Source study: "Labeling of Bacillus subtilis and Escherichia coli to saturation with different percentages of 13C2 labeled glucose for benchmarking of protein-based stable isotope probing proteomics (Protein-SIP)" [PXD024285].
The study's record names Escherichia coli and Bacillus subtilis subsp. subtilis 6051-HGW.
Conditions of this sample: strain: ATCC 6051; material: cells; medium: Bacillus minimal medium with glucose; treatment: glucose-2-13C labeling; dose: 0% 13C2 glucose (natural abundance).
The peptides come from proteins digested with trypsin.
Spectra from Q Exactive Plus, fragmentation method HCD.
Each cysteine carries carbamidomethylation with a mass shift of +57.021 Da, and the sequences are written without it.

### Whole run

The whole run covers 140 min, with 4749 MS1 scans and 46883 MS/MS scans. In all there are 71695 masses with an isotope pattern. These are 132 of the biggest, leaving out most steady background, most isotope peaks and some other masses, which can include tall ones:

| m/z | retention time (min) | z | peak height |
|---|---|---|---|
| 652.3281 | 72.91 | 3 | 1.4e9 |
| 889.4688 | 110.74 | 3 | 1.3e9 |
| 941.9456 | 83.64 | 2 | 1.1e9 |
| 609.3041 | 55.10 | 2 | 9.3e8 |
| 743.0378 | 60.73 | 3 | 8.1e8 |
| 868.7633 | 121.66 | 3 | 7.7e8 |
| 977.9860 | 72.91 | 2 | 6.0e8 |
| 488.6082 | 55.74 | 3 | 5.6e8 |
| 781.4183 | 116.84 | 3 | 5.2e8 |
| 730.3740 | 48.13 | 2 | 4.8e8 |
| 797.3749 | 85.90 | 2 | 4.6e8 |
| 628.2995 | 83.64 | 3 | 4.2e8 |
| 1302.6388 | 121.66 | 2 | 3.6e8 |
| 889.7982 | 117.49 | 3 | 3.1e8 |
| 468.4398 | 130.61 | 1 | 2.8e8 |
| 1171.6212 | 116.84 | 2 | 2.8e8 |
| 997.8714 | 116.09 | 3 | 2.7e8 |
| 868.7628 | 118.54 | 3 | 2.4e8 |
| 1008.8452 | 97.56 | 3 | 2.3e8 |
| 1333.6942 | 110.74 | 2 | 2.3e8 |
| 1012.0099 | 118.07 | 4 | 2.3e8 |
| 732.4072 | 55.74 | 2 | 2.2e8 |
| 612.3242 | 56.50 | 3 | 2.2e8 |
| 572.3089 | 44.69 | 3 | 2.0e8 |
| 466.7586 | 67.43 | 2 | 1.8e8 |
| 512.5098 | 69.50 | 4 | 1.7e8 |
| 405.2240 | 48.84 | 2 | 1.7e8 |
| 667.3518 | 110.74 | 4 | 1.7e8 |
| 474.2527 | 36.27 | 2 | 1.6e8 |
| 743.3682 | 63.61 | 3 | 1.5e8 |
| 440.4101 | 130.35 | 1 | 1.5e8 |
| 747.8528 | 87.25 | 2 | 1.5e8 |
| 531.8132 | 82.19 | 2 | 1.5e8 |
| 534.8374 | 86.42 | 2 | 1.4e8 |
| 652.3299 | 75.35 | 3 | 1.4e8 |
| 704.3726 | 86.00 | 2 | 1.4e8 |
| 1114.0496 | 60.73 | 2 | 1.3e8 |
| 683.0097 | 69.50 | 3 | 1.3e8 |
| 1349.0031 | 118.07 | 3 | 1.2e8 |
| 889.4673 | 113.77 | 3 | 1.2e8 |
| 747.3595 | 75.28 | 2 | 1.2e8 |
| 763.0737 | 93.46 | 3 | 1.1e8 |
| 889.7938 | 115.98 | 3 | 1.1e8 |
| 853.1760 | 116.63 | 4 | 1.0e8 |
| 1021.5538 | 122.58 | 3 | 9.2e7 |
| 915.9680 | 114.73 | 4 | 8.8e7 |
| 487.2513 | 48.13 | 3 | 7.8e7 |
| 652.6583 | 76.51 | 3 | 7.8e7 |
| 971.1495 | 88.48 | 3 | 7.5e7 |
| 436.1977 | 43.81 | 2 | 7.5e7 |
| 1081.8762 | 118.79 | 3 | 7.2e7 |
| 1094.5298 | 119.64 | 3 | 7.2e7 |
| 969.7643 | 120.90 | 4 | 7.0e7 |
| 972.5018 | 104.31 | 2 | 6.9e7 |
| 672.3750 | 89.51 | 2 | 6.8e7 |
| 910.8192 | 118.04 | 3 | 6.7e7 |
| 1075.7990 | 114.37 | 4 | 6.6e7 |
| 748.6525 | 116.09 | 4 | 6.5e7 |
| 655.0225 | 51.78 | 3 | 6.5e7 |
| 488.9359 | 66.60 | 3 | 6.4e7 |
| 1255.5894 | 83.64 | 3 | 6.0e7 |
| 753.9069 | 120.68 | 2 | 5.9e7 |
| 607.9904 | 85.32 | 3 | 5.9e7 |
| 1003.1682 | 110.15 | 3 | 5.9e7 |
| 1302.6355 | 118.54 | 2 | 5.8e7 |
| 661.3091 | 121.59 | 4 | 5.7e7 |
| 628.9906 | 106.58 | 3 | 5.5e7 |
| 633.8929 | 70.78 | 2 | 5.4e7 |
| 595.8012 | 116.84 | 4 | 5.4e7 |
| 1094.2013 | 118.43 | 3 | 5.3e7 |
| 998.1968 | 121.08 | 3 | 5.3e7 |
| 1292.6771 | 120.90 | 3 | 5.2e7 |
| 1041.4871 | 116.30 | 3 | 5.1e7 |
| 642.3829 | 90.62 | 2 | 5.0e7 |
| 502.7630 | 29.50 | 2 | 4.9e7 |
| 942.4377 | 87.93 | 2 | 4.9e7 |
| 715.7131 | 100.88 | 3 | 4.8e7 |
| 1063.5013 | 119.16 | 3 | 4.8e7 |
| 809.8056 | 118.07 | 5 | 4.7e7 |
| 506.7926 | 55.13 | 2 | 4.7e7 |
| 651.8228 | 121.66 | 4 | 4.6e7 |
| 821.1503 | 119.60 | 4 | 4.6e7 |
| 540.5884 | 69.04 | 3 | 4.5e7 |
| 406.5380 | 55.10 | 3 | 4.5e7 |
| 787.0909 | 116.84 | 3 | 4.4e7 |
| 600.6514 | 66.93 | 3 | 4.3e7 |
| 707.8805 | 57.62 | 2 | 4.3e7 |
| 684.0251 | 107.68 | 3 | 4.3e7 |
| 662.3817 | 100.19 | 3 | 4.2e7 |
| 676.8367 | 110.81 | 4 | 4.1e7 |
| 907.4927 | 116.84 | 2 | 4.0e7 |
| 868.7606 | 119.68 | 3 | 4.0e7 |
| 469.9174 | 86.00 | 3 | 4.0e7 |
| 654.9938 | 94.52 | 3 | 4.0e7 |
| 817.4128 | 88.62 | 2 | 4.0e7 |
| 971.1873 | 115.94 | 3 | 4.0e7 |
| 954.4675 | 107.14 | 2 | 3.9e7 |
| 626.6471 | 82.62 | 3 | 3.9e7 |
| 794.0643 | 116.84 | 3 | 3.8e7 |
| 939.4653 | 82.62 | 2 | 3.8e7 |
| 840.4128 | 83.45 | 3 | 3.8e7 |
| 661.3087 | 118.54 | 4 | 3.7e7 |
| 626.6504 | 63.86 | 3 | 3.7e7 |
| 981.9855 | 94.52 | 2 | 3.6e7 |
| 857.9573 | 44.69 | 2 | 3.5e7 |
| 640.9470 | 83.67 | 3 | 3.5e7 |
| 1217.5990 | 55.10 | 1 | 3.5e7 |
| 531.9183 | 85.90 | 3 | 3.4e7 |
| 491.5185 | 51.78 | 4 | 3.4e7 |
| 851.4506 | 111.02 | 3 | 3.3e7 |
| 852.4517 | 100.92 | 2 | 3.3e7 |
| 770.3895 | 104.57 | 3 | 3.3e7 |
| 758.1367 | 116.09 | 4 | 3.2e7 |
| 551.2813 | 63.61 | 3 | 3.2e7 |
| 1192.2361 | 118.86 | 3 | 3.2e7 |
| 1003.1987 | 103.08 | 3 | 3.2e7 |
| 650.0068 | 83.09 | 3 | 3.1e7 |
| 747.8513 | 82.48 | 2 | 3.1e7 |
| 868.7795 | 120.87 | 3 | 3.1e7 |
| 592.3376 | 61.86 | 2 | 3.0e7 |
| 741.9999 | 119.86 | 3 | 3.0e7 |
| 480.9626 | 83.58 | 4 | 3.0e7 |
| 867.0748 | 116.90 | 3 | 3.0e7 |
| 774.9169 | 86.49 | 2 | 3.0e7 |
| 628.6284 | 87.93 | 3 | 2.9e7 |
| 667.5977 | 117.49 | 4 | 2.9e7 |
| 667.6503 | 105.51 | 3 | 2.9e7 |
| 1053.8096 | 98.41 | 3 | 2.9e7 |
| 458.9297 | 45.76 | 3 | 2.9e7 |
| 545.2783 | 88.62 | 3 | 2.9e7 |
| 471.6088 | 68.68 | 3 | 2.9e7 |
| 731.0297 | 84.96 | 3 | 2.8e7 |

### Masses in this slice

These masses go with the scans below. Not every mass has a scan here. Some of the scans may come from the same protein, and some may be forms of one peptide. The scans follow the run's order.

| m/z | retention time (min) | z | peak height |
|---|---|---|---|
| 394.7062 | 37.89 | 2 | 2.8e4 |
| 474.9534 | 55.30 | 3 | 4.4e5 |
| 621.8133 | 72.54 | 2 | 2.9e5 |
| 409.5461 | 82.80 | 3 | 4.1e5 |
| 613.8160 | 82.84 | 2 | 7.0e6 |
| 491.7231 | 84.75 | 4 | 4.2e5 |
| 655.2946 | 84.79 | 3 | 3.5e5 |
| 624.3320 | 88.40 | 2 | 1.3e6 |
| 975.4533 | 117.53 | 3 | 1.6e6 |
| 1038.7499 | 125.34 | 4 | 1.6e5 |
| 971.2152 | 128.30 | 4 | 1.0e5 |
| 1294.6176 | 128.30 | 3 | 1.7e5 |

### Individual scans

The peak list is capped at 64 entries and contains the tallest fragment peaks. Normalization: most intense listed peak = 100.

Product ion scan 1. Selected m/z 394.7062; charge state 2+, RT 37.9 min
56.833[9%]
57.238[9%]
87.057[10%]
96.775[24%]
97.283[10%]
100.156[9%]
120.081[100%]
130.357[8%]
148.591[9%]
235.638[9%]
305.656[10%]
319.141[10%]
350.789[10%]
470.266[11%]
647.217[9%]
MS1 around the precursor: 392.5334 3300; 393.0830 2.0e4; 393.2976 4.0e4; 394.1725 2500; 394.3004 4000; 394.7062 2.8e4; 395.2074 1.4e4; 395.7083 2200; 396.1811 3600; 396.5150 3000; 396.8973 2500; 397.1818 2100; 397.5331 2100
Sequences that fit:
1. FGNPTPR (60%)
Protein: Dihydroorotate dehydrogenase B (NAD(+)), catalytic subunit (pyrD, P25996), if the peptide is right
Marked peaks:
120.081  immonium F
470.266  y4
319.141  b3
87.057  immonium N
235.638  y4++

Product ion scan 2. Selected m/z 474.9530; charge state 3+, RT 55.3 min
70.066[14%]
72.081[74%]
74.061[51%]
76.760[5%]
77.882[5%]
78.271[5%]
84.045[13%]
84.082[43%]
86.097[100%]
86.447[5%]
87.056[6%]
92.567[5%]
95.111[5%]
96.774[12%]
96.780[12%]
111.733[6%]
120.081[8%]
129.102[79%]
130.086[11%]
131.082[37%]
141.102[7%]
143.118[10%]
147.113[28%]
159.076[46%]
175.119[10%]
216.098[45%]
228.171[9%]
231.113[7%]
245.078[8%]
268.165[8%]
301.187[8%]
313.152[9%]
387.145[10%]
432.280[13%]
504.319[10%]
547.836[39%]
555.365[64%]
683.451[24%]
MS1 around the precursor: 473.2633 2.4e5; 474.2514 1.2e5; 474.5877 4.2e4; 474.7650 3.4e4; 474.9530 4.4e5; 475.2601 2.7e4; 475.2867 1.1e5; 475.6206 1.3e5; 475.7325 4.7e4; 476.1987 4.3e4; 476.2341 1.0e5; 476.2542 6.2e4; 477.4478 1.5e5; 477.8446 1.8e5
Sequences that fit:
1. TGGLSGPAVKPVAIR (99%)
Protein: Dihydroorotate dehydrogenase B (NAD(+)), catalytic subunit (pyrD, P25996)
Marked peaks:
86.097  immonium L/I
72.081  immonium V
555.365  y5
74.061  a1
159.076  b2
216.098  b3
84.082  immonium K-NH3
547.836  y11++
131.082  a2
683.451  y6
70.066  immonium P
175.119  y1
504.319  y10++
228.171  int(VK)
313.152  int(SGPA)
268.165  int(PAV)

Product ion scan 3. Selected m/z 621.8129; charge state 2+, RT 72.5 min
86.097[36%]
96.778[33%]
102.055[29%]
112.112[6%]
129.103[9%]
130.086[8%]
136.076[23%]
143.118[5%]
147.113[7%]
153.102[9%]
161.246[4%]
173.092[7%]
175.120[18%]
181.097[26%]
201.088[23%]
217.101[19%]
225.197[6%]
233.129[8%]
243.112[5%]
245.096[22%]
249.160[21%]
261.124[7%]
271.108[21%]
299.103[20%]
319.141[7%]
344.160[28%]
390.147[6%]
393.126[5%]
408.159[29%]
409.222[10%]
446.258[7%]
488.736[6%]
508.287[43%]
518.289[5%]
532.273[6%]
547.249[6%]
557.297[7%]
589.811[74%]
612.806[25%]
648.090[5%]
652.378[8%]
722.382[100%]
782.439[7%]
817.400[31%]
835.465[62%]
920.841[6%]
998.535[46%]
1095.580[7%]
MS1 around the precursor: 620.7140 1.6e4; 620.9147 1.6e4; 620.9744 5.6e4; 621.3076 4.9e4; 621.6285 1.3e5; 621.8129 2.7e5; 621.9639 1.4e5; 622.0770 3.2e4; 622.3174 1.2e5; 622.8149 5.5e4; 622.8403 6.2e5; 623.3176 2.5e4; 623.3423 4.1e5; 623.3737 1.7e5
Sequences that fit:
1. M[+15.9949]PYIVDVYAR (99%)
Protein: Enolase (eno, P37869)
Marked peaks:
722.382  y6
589.811  precursor-CH4SO++
835.465  y7
998.535  y8
508.287  y4
86.097  immonium L/I
408.159  b3
344.160  b3-CH4SO
181.097  b2-CH4SO
612.806  precursor-H2O++
136.076  immonium Y
245.096  b2
217.101  a2
175.120  y1
409.222  y3
233.129  int(PY-CO)
1095.580  y9
261.124  int(PY)
390.147  b3-H2O

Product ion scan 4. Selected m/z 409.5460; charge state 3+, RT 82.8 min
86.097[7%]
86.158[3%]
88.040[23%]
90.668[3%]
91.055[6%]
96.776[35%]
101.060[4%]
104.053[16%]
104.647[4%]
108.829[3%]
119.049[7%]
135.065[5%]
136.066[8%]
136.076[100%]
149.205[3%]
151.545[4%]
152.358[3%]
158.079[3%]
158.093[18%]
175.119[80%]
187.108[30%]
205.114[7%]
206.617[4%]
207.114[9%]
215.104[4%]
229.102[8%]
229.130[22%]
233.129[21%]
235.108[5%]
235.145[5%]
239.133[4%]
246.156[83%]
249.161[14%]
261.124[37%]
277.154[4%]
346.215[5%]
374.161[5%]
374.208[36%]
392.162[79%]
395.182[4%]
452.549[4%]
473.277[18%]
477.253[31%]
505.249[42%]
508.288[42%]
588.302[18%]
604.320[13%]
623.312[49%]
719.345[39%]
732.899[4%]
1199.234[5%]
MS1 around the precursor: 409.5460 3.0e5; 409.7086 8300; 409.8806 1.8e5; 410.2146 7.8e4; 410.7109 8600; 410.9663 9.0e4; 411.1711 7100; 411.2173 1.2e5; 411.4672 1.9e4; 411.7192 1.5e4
Relative to scan 3, this peptide measures about 16.00 Da lighter. Shared peaks include scan 3's y1 and y4. Moved by the same mass: that scan's b2 to 229.102, b3 to 392.162.
Sequences that fit:
1. MPYIVDVYAR (99%)
Protein: Enolase (eno, P37869)
Marked peaks:
136.076  immonium Y
246.156  y2
175.119  y1
392.162  b3
623.312  y5
508.288  y4
505.249  b4
719.345  b6
261.124  int(PY)
374.208  int(PYI)
477.253  a4
187.108  int(VD-CO)
88.040  immonium D
229.130  y2-NH3
233.129  int(PY-CO)
158.093  y1-NH3
588.302  int(PYIVD)
473.277  int(PYIV)
104.053  immonium M
249.161  int(YI-CO)
604.320  b5
207.114  int(YA-CO)
229.102  b2
86.097  immonium L/I
205.114  y3++
235.108  int(YA)
215.104  int(VD)
277.154  int(YI)

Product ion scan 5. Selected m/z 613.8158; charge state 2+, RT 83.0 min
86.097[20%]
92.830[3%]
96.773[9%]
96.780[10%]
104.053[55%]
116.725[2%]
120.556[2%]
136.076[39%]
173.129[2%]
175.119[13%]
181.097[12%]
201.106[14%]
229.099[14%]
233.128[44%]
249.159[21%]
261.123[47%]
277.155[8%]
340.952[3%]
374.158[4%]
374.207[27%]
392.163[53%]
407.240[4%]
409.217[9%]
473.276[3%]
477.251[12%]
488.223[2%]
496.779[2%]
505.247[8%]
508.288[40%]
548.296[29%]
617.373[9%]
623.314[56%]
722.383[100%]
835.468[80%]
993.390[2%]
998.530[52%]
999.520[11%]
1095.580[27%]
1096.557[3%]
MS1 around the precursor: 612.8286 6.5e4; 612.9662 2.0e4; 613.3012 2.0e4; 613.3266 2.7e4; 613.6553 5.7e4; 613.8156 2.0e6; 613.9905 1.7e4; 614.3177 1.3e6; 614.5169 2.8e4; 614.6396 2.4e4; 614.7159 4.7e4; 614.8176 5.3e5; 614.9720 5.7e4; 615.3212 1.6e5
The same neutral mass as scan 4, at another charge and at about the same time. The peaks in common include scan 4's b2, b3, b4, y1, y4 and y5.
Sequences that fit:
1. MPYIVDVYAR (99%)
Protein: Enolase (eno, P37869)
Marked peaks:
722.383  y6
835.468  y7
623.314  y5
104.053  immonium M
392.163  b3
998.530  y8
261.123  int(PY)
233.128  int(PY-CO)
508.288  y4
136.076  immonium Y
548.296  y9++
1095.580  y9
374.207  int(PYI)
249.159  int(YI-CO)
86.097  immonium L/I
201.106  a2
229.099  b2
175.119  y1
477.251  a4
409.217  y3
277.155  int(YI)
505.247  b4
374.158  b3-H2O
473.276  int(PYIV)

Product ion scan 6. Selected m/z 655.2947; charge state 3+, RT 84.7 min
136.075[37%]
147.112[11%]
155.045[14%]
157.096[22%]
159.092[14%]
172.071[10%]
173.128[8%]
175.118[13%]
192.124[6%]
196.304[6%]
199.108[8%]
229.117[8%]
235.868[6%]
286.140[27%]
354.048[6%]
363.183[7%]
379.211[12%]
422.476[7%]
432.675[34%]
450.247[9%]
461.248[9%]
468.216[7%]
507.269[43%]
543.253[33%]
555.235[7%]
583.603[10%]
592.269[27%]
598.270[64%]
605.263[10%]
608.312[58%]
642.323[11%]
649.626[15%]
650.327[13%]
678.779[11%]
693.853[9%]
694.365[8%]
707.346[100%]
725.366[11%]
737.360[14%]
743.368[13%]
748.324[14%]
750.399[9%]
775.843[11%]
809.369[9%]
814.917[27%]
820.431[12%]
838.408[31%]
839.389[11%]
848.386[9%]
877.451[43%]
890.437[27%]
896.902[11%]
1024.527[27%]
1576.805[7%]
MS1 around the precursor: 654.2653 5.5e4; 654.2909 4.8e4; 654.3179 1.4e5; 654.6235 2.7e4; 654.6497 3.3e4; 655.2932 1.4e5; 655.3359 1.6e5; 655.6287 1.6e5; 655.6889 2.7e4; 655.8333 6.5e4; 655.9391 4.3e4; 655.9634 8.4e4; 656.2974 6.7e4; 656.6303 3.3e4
Sequences that fit:
1. GNPTVEVEVYTETGAFGR with a calcium ion in place of two protons (+37.947 Da); the site is not settled (90%)
Protein: Enolase (eno, P37869)
Marked peaks:
608.312  y6
507.269  y5
136.075  immonium Y
838.408  y8
649.626  precursor-NH3+++
155.045  b2-NH3
737.360  y7
748.324  y13++
175.118  y1
379.211  y3
896.902  y16++
839.389  y15-H2O++
172.071  b2
848.386  y15++
450.247  y4

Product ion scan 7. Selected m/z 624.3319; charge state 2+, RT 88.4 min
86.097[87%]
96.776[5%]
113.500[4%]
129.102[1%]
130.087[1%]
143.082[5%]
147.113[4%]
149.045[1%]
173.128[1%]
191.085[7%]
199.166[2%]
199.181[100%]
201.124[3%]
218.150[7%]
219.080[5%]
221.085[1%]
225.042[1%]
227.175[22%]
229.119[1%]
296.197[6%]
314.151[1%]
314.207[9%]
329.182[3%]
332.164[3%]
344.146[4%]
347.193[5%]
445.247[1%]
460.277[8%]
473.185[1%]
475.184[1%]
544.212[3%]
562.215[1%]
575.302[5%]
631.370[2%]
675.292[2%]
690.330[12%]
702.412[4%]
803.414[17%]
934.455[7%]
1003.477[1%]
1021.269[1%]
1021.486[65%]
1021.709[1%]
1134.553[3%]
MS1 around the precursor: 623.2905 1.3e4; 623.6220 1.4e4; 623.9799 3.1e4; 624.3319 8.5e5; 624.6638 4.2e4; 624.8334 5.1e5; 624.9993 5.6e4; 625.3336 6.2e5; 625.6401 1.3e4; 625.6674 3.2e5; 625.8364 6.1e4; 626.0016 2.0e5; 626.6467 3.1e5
Sequences that fit:
1. LISMLDDLEAK (99%)
Protein: Uncharacterized protein YfjT (yfjT, O35041)
Marked peaks:
199.181  a2
86.097  immonium L/I
1021.486  y9
227.175  b2
803.414  y7
690.330  y6
314.207  b3
460.277  y4
218.150  y2
934.455  y8
191.085  int(SM-CO)
296.197  b3-H2O
575.302  y5
347.193  y3
219.080  int(SM)
147.113  y1
344.146  int(LDD)
332.164  int(ISM)
329.182  y3-H2O
201.124  y2-NH3
129.102  y1-H2O
1003.477  y9-H2O
229.119  int(LD)
475.184  int(MLDD)
445.247  b4
473.185  int(DDLE)
314.151  int(ISM-H2O)
130.087  y1-NH3

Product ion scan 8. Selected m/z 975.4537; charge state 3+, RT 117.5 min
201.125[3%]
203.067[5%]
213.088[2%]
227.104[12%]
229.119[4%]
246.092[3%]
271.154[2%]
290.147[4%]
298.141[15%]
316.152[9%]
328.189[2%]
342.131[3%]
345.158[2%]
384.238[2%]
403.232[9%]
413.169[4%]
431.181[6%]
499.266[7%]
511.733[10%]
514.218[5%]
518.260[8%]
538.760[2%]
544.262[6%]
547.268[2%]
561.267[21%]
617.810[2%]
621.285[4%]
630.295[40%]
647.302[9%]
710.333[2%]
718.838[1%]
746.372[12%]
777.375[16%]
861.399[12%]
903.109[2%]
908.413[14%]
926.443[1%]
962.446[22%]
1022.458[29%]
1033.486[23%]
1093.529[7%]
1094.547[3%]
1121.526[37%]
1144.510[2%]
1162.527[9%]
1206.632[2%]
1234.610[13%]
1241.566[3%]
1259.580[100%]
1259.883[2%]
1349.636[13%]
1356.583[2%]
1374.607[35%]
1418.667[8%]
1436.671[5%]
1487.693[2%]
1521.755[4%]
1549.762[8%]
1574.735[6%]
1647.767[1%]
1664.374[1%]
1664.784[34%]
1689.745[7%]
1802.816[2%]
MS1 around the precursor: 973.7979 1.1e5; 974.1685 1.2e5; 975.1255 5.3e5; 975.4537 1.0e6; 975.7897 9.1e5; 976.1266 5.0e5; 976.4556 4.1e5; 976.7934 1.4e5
Sequences that fit:
1. NRLDMFMNVIDSLDPEATDVEDIDR with an M+1 precursor (99%)
Protein: Uncharacterized protein YfjT (yfjT, O35041)
Marked peaks:
1259.580  y11
1121.526  b9
1374.607  y12
1664.784  b14
1022.458  b8
1033.486  y9
962.446  y8
561.267  b9++
777.375  b6
298.141  int(PEA)
908.413  b7
1234.610  b10
1349.636  b11
861.399  y7
227.104  int(PE)
746.372  y6
511.733  b8++
316.152  int(IDS)
1162.527  y10
647.302  y5
403.232  y3
518.260  y4
1418.667  b12-H2O
1549.762  b13
1093.529  a9
1689.745  y15
499.266  b4
1574.735  y14
431.181  int(DSLD)
1436.671  b12
514.218  int(PEATD)
203.067  int(DS)
1521.755  a13
621.285  y11-H2O++
290.147  y2
413.169  int(DPEA)
229.119  int(LD)
1241.566  y11-H2O
246.092  int(MN)
201.125  int(SL)
342.131  int(DPE)
271.154  b2
1487.693  y13
1144.510  y10-H2O
213.088  int(DP)
384.238  b3
617.810  b10++
345.158  int(MNV)
710.333  b12-NH3++
328.189  int(VID)
718.838  b12++
1647.767  b14-NH3

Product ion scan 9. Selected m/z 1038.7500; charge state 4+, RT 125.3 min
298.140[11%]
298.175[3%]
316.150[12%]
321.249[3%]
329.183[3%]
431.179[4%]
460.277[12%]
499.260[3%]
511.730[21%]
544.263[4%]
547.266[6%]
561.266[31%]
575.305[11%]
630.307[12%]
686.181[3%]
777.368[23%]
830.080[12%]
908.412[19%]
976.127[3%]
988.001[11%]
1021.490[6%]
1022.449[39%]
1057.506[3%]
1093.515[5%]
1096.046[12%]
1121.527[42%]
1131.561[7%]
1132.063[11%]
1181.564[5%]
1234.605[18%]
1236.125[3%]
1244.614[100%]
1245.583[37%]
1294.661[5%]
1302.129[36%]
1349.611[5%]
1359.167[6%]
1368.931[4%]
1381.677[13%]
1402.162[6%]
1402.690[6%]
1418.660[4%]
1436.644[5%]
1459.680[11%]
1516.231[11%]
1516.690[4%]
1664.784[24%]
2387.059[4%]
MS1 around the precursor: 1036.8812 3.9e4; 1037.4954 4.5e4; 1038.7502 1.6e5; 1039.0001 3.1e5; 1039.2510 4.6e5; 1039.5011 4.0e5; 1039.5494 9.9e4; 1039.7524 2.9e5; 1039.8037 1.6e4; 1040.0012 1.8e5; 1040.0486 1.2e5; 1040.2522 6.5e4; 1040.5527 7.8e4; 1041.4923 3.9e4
Relative to scan 7, the neutral mass is about 2904.32 Da heavier. Recurring here: scan 7's y4, y5 and y9.
Sequences that fit:
1. NRLDMFMNVIDSLDPEATDVEDIDRLISMLDDLEAK (90%)
Protein: Uncharacterized protein YfjT (yfjT, O35041)
Marked peaks:
1244.614  y22++
1121.527  b9
1022.449  b8
1302.129  y23++
561.266  b9++
1664.784  b14
777.368  b6
511.730  b8++
908.412  b7
1234.605  b10
316.150  int(IDS)
1096.046  y19++
460.277  y4
830.080  y22+++
630.307  b5
298.140  int(PEA)
1459.680  y26++
1516.231  y27++
988.001  y17++
1132.063  y20++ iso1
575.305  y5
1131.561  y20++
1021.490  y9
1402.162  y25++
1436.644  b12
1349.611  b11
431.179  int(DSLD)
1418.660  b12-H2O
499.260  b4
329.183  y3-H2O

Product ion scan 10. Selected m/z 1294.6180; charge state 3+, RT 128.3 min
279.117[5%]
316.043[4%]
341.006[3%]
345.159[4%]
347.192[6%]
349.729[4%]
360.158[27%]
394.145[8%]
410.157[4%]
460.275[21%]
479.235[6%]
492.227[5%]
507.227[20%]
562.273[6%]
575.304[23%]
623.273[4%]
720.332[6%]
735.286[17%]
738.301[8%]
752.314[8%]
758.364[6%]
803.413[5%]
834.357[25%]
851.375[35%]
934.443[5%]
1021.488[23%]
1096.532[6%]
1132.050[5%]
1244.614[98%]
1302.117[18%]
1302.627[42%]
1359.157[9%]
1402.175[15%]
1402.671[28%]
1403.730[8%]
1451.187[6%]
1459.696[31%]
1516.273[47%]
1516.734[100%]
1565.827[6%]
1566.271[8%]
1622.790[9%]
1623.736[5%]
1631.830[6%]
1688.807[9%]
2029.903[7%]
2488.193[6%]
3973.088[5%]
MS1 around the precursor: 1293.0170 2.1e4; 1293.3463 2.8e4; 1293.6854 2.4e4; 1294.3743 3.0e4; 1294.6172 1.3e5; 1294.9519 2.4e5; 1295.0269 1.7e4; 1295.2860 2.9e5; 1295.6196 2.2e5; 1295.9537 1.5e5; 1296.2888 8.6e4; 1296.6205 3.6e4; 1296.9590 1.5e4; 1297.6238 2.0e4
Compared with scan 9, this peptide measures about 270.14 Da lighter. Recurring here: that scan's y4, y5, y9, y22++, y23++, y25++ and y26++. Moved by the same mass: scan 9's b5 to 360.158 (b3 here), b6 to 507.227 (b4 here), b8 to 752.314 (b6 here), b9 to 851.375 (b7 here).
Sequences that fit:
1. LDMFMNVIDSLDPEATDVEDIDRLISMLDDLEAK (90%)
Protein: Uncharacterized protein YfjT (yfjT, O35041)
Marked peaks:
1244.614  y22++
1302.627  y23++ iso1
851.375  b7
1459.696  y26++
1402.671  y25++ iso1
360.158  b3
834.357  b7-NH3
575.304  y5
1021.488  y9
460.275  y4
507.227  b4
1302.117  y23++
735.286  b6-NH3
1402.175  y25++
1622.790  y29++
394.145  int(DMF)
752.314  b6
1403.730  y12
479.235  a4
347.192  y3
2488.193  y22
1451.187  y26-NH3++
934.443  y8
492.227  int(FMNV)
279.117  int(MF)
803.413  y7
345.159  int(MNV)
410.157  int(MFM)

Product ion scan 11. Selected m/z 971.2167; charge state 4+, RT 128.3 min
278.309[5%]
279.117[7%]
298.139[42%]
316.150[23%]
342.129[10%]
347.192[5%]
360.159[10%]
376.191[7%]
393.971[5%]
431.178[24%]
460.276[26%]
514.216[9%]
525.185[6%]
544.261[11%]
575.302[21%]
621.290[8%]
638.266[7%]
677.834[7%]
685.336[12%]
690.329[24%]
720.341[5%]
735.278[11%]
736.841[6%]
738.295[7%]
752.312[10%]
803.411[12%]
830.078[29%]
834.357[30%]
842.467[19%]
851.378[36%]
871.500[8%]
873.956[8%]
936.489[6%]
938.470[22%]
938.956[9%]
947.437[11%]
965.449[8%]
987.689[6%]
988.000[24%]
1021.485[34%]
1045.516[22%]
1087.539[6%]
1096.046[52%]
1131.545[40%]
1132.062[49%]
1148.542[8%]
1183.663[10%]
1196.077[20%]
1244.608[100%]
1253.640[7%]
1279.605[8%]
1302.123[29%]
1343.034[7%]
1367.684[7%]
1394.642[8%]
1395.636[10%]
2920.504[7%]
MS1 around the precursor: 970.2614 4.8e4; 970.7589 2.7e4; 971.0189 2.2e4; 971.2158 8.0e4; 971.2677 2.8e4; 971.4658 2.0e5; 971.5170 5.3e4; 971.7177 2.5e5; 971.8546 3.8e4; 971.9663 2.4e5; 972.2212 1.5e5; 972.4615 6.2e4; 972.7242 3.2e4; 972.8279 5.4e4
The same neutral mass as scan 10, at another charge and at about the same time. Recurring here: that scan's b7, y3, y4, y5, y7, y9, y22++ and y23++.
Sequences that fit:
1. LDMFMNVIDSLDPEATDVEDIDRLISMLDDLEAK (99%)
Protein: Uncharacterized protein YfjT (yfjT, O35041)
Marked peaks:
1244.608  y22++
1096.046  y19++
298.139  int(PEA)
851.378  b7
1021.485  y9
834.357  b7-NH3
830.078  y22+++
1302.123  y23++
460.276  y4
988.000  y17++
690.329  y6
431.178  int(DSLD)
316.150  int(IDS)
938.470  y16++
1045.516  y18++
575.302  y5
1196.077  y21++
803.411  y7
947.437  b8-NH3
735.278  b6-NH3
360.159  b3
1395.636  b12 iso1
342.129  int(DPE)
752.312  b6
514.216  int(PEATD)
1394.642  b12
1279.605  b11
873.956  y15++
638.266  b5
279.117  int(MF)
1087.539  y19-NH3++
525.185  int(DMFM)
347.192  y3

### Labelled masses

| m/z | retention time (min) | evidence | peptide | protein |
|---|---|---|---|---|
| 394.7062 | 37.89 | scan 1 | FGNPTPR (uncertain) | pyrD, if the peptide is right |
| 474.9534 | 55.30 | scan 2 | TGGLSGPAVKPVAIR | pyrD |
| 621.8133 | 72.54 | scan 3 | M[+15.9949]PYIVDVYAR | eno |
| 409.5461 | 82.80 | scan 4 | MPYIVDVYAR | eno |
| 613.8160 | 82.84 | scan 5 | MPYIVDVYAR | eno |
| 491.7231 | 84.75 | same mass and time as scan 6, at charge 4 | GNPTVEVEVYTETGAFGR plus a calcium ion in place of two protons (+37.947 Da), site not determined | eno |
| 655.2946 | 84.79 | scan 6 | GNPTVEVEVYTETGAFGR and a calcium ion in place of two protons (+37.947 Da), position not fixed by the fragments | eno |
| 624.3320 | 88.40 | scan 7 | LISMLDDLEAK | yfjT |
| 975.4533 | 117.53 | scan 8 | NRLDMFMNVIDSLDPEATDVEDIDR with an M+1 precursor | yfjT |
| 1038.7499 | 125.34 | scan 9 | NRLDMFMNVIDSLDPEATDVEDIDRLISMLDDLEAK | yfjT |
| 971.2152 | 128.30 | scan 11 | LDMFMNVIDSLDPEATDVEDIDRLISMLDDLEAK | yfjT |
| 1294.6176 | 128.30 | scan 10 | LDMFMNVIDSLDPEATDVEDIDRLISMLDDLEAK | yfjT |

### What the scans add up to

- Scans 3, 4, 5 and 6: 2 peptides of Enolase (eno, P37869). These scans cover residues 1-10 and 17-34 of its 430 residues.
- Scans 7, 8, 9, 10 and 11: 4 peptides of Uncharacterized protein YfjT (yfjT, O35041). These scans cover residues 17-52 of its 61 residues.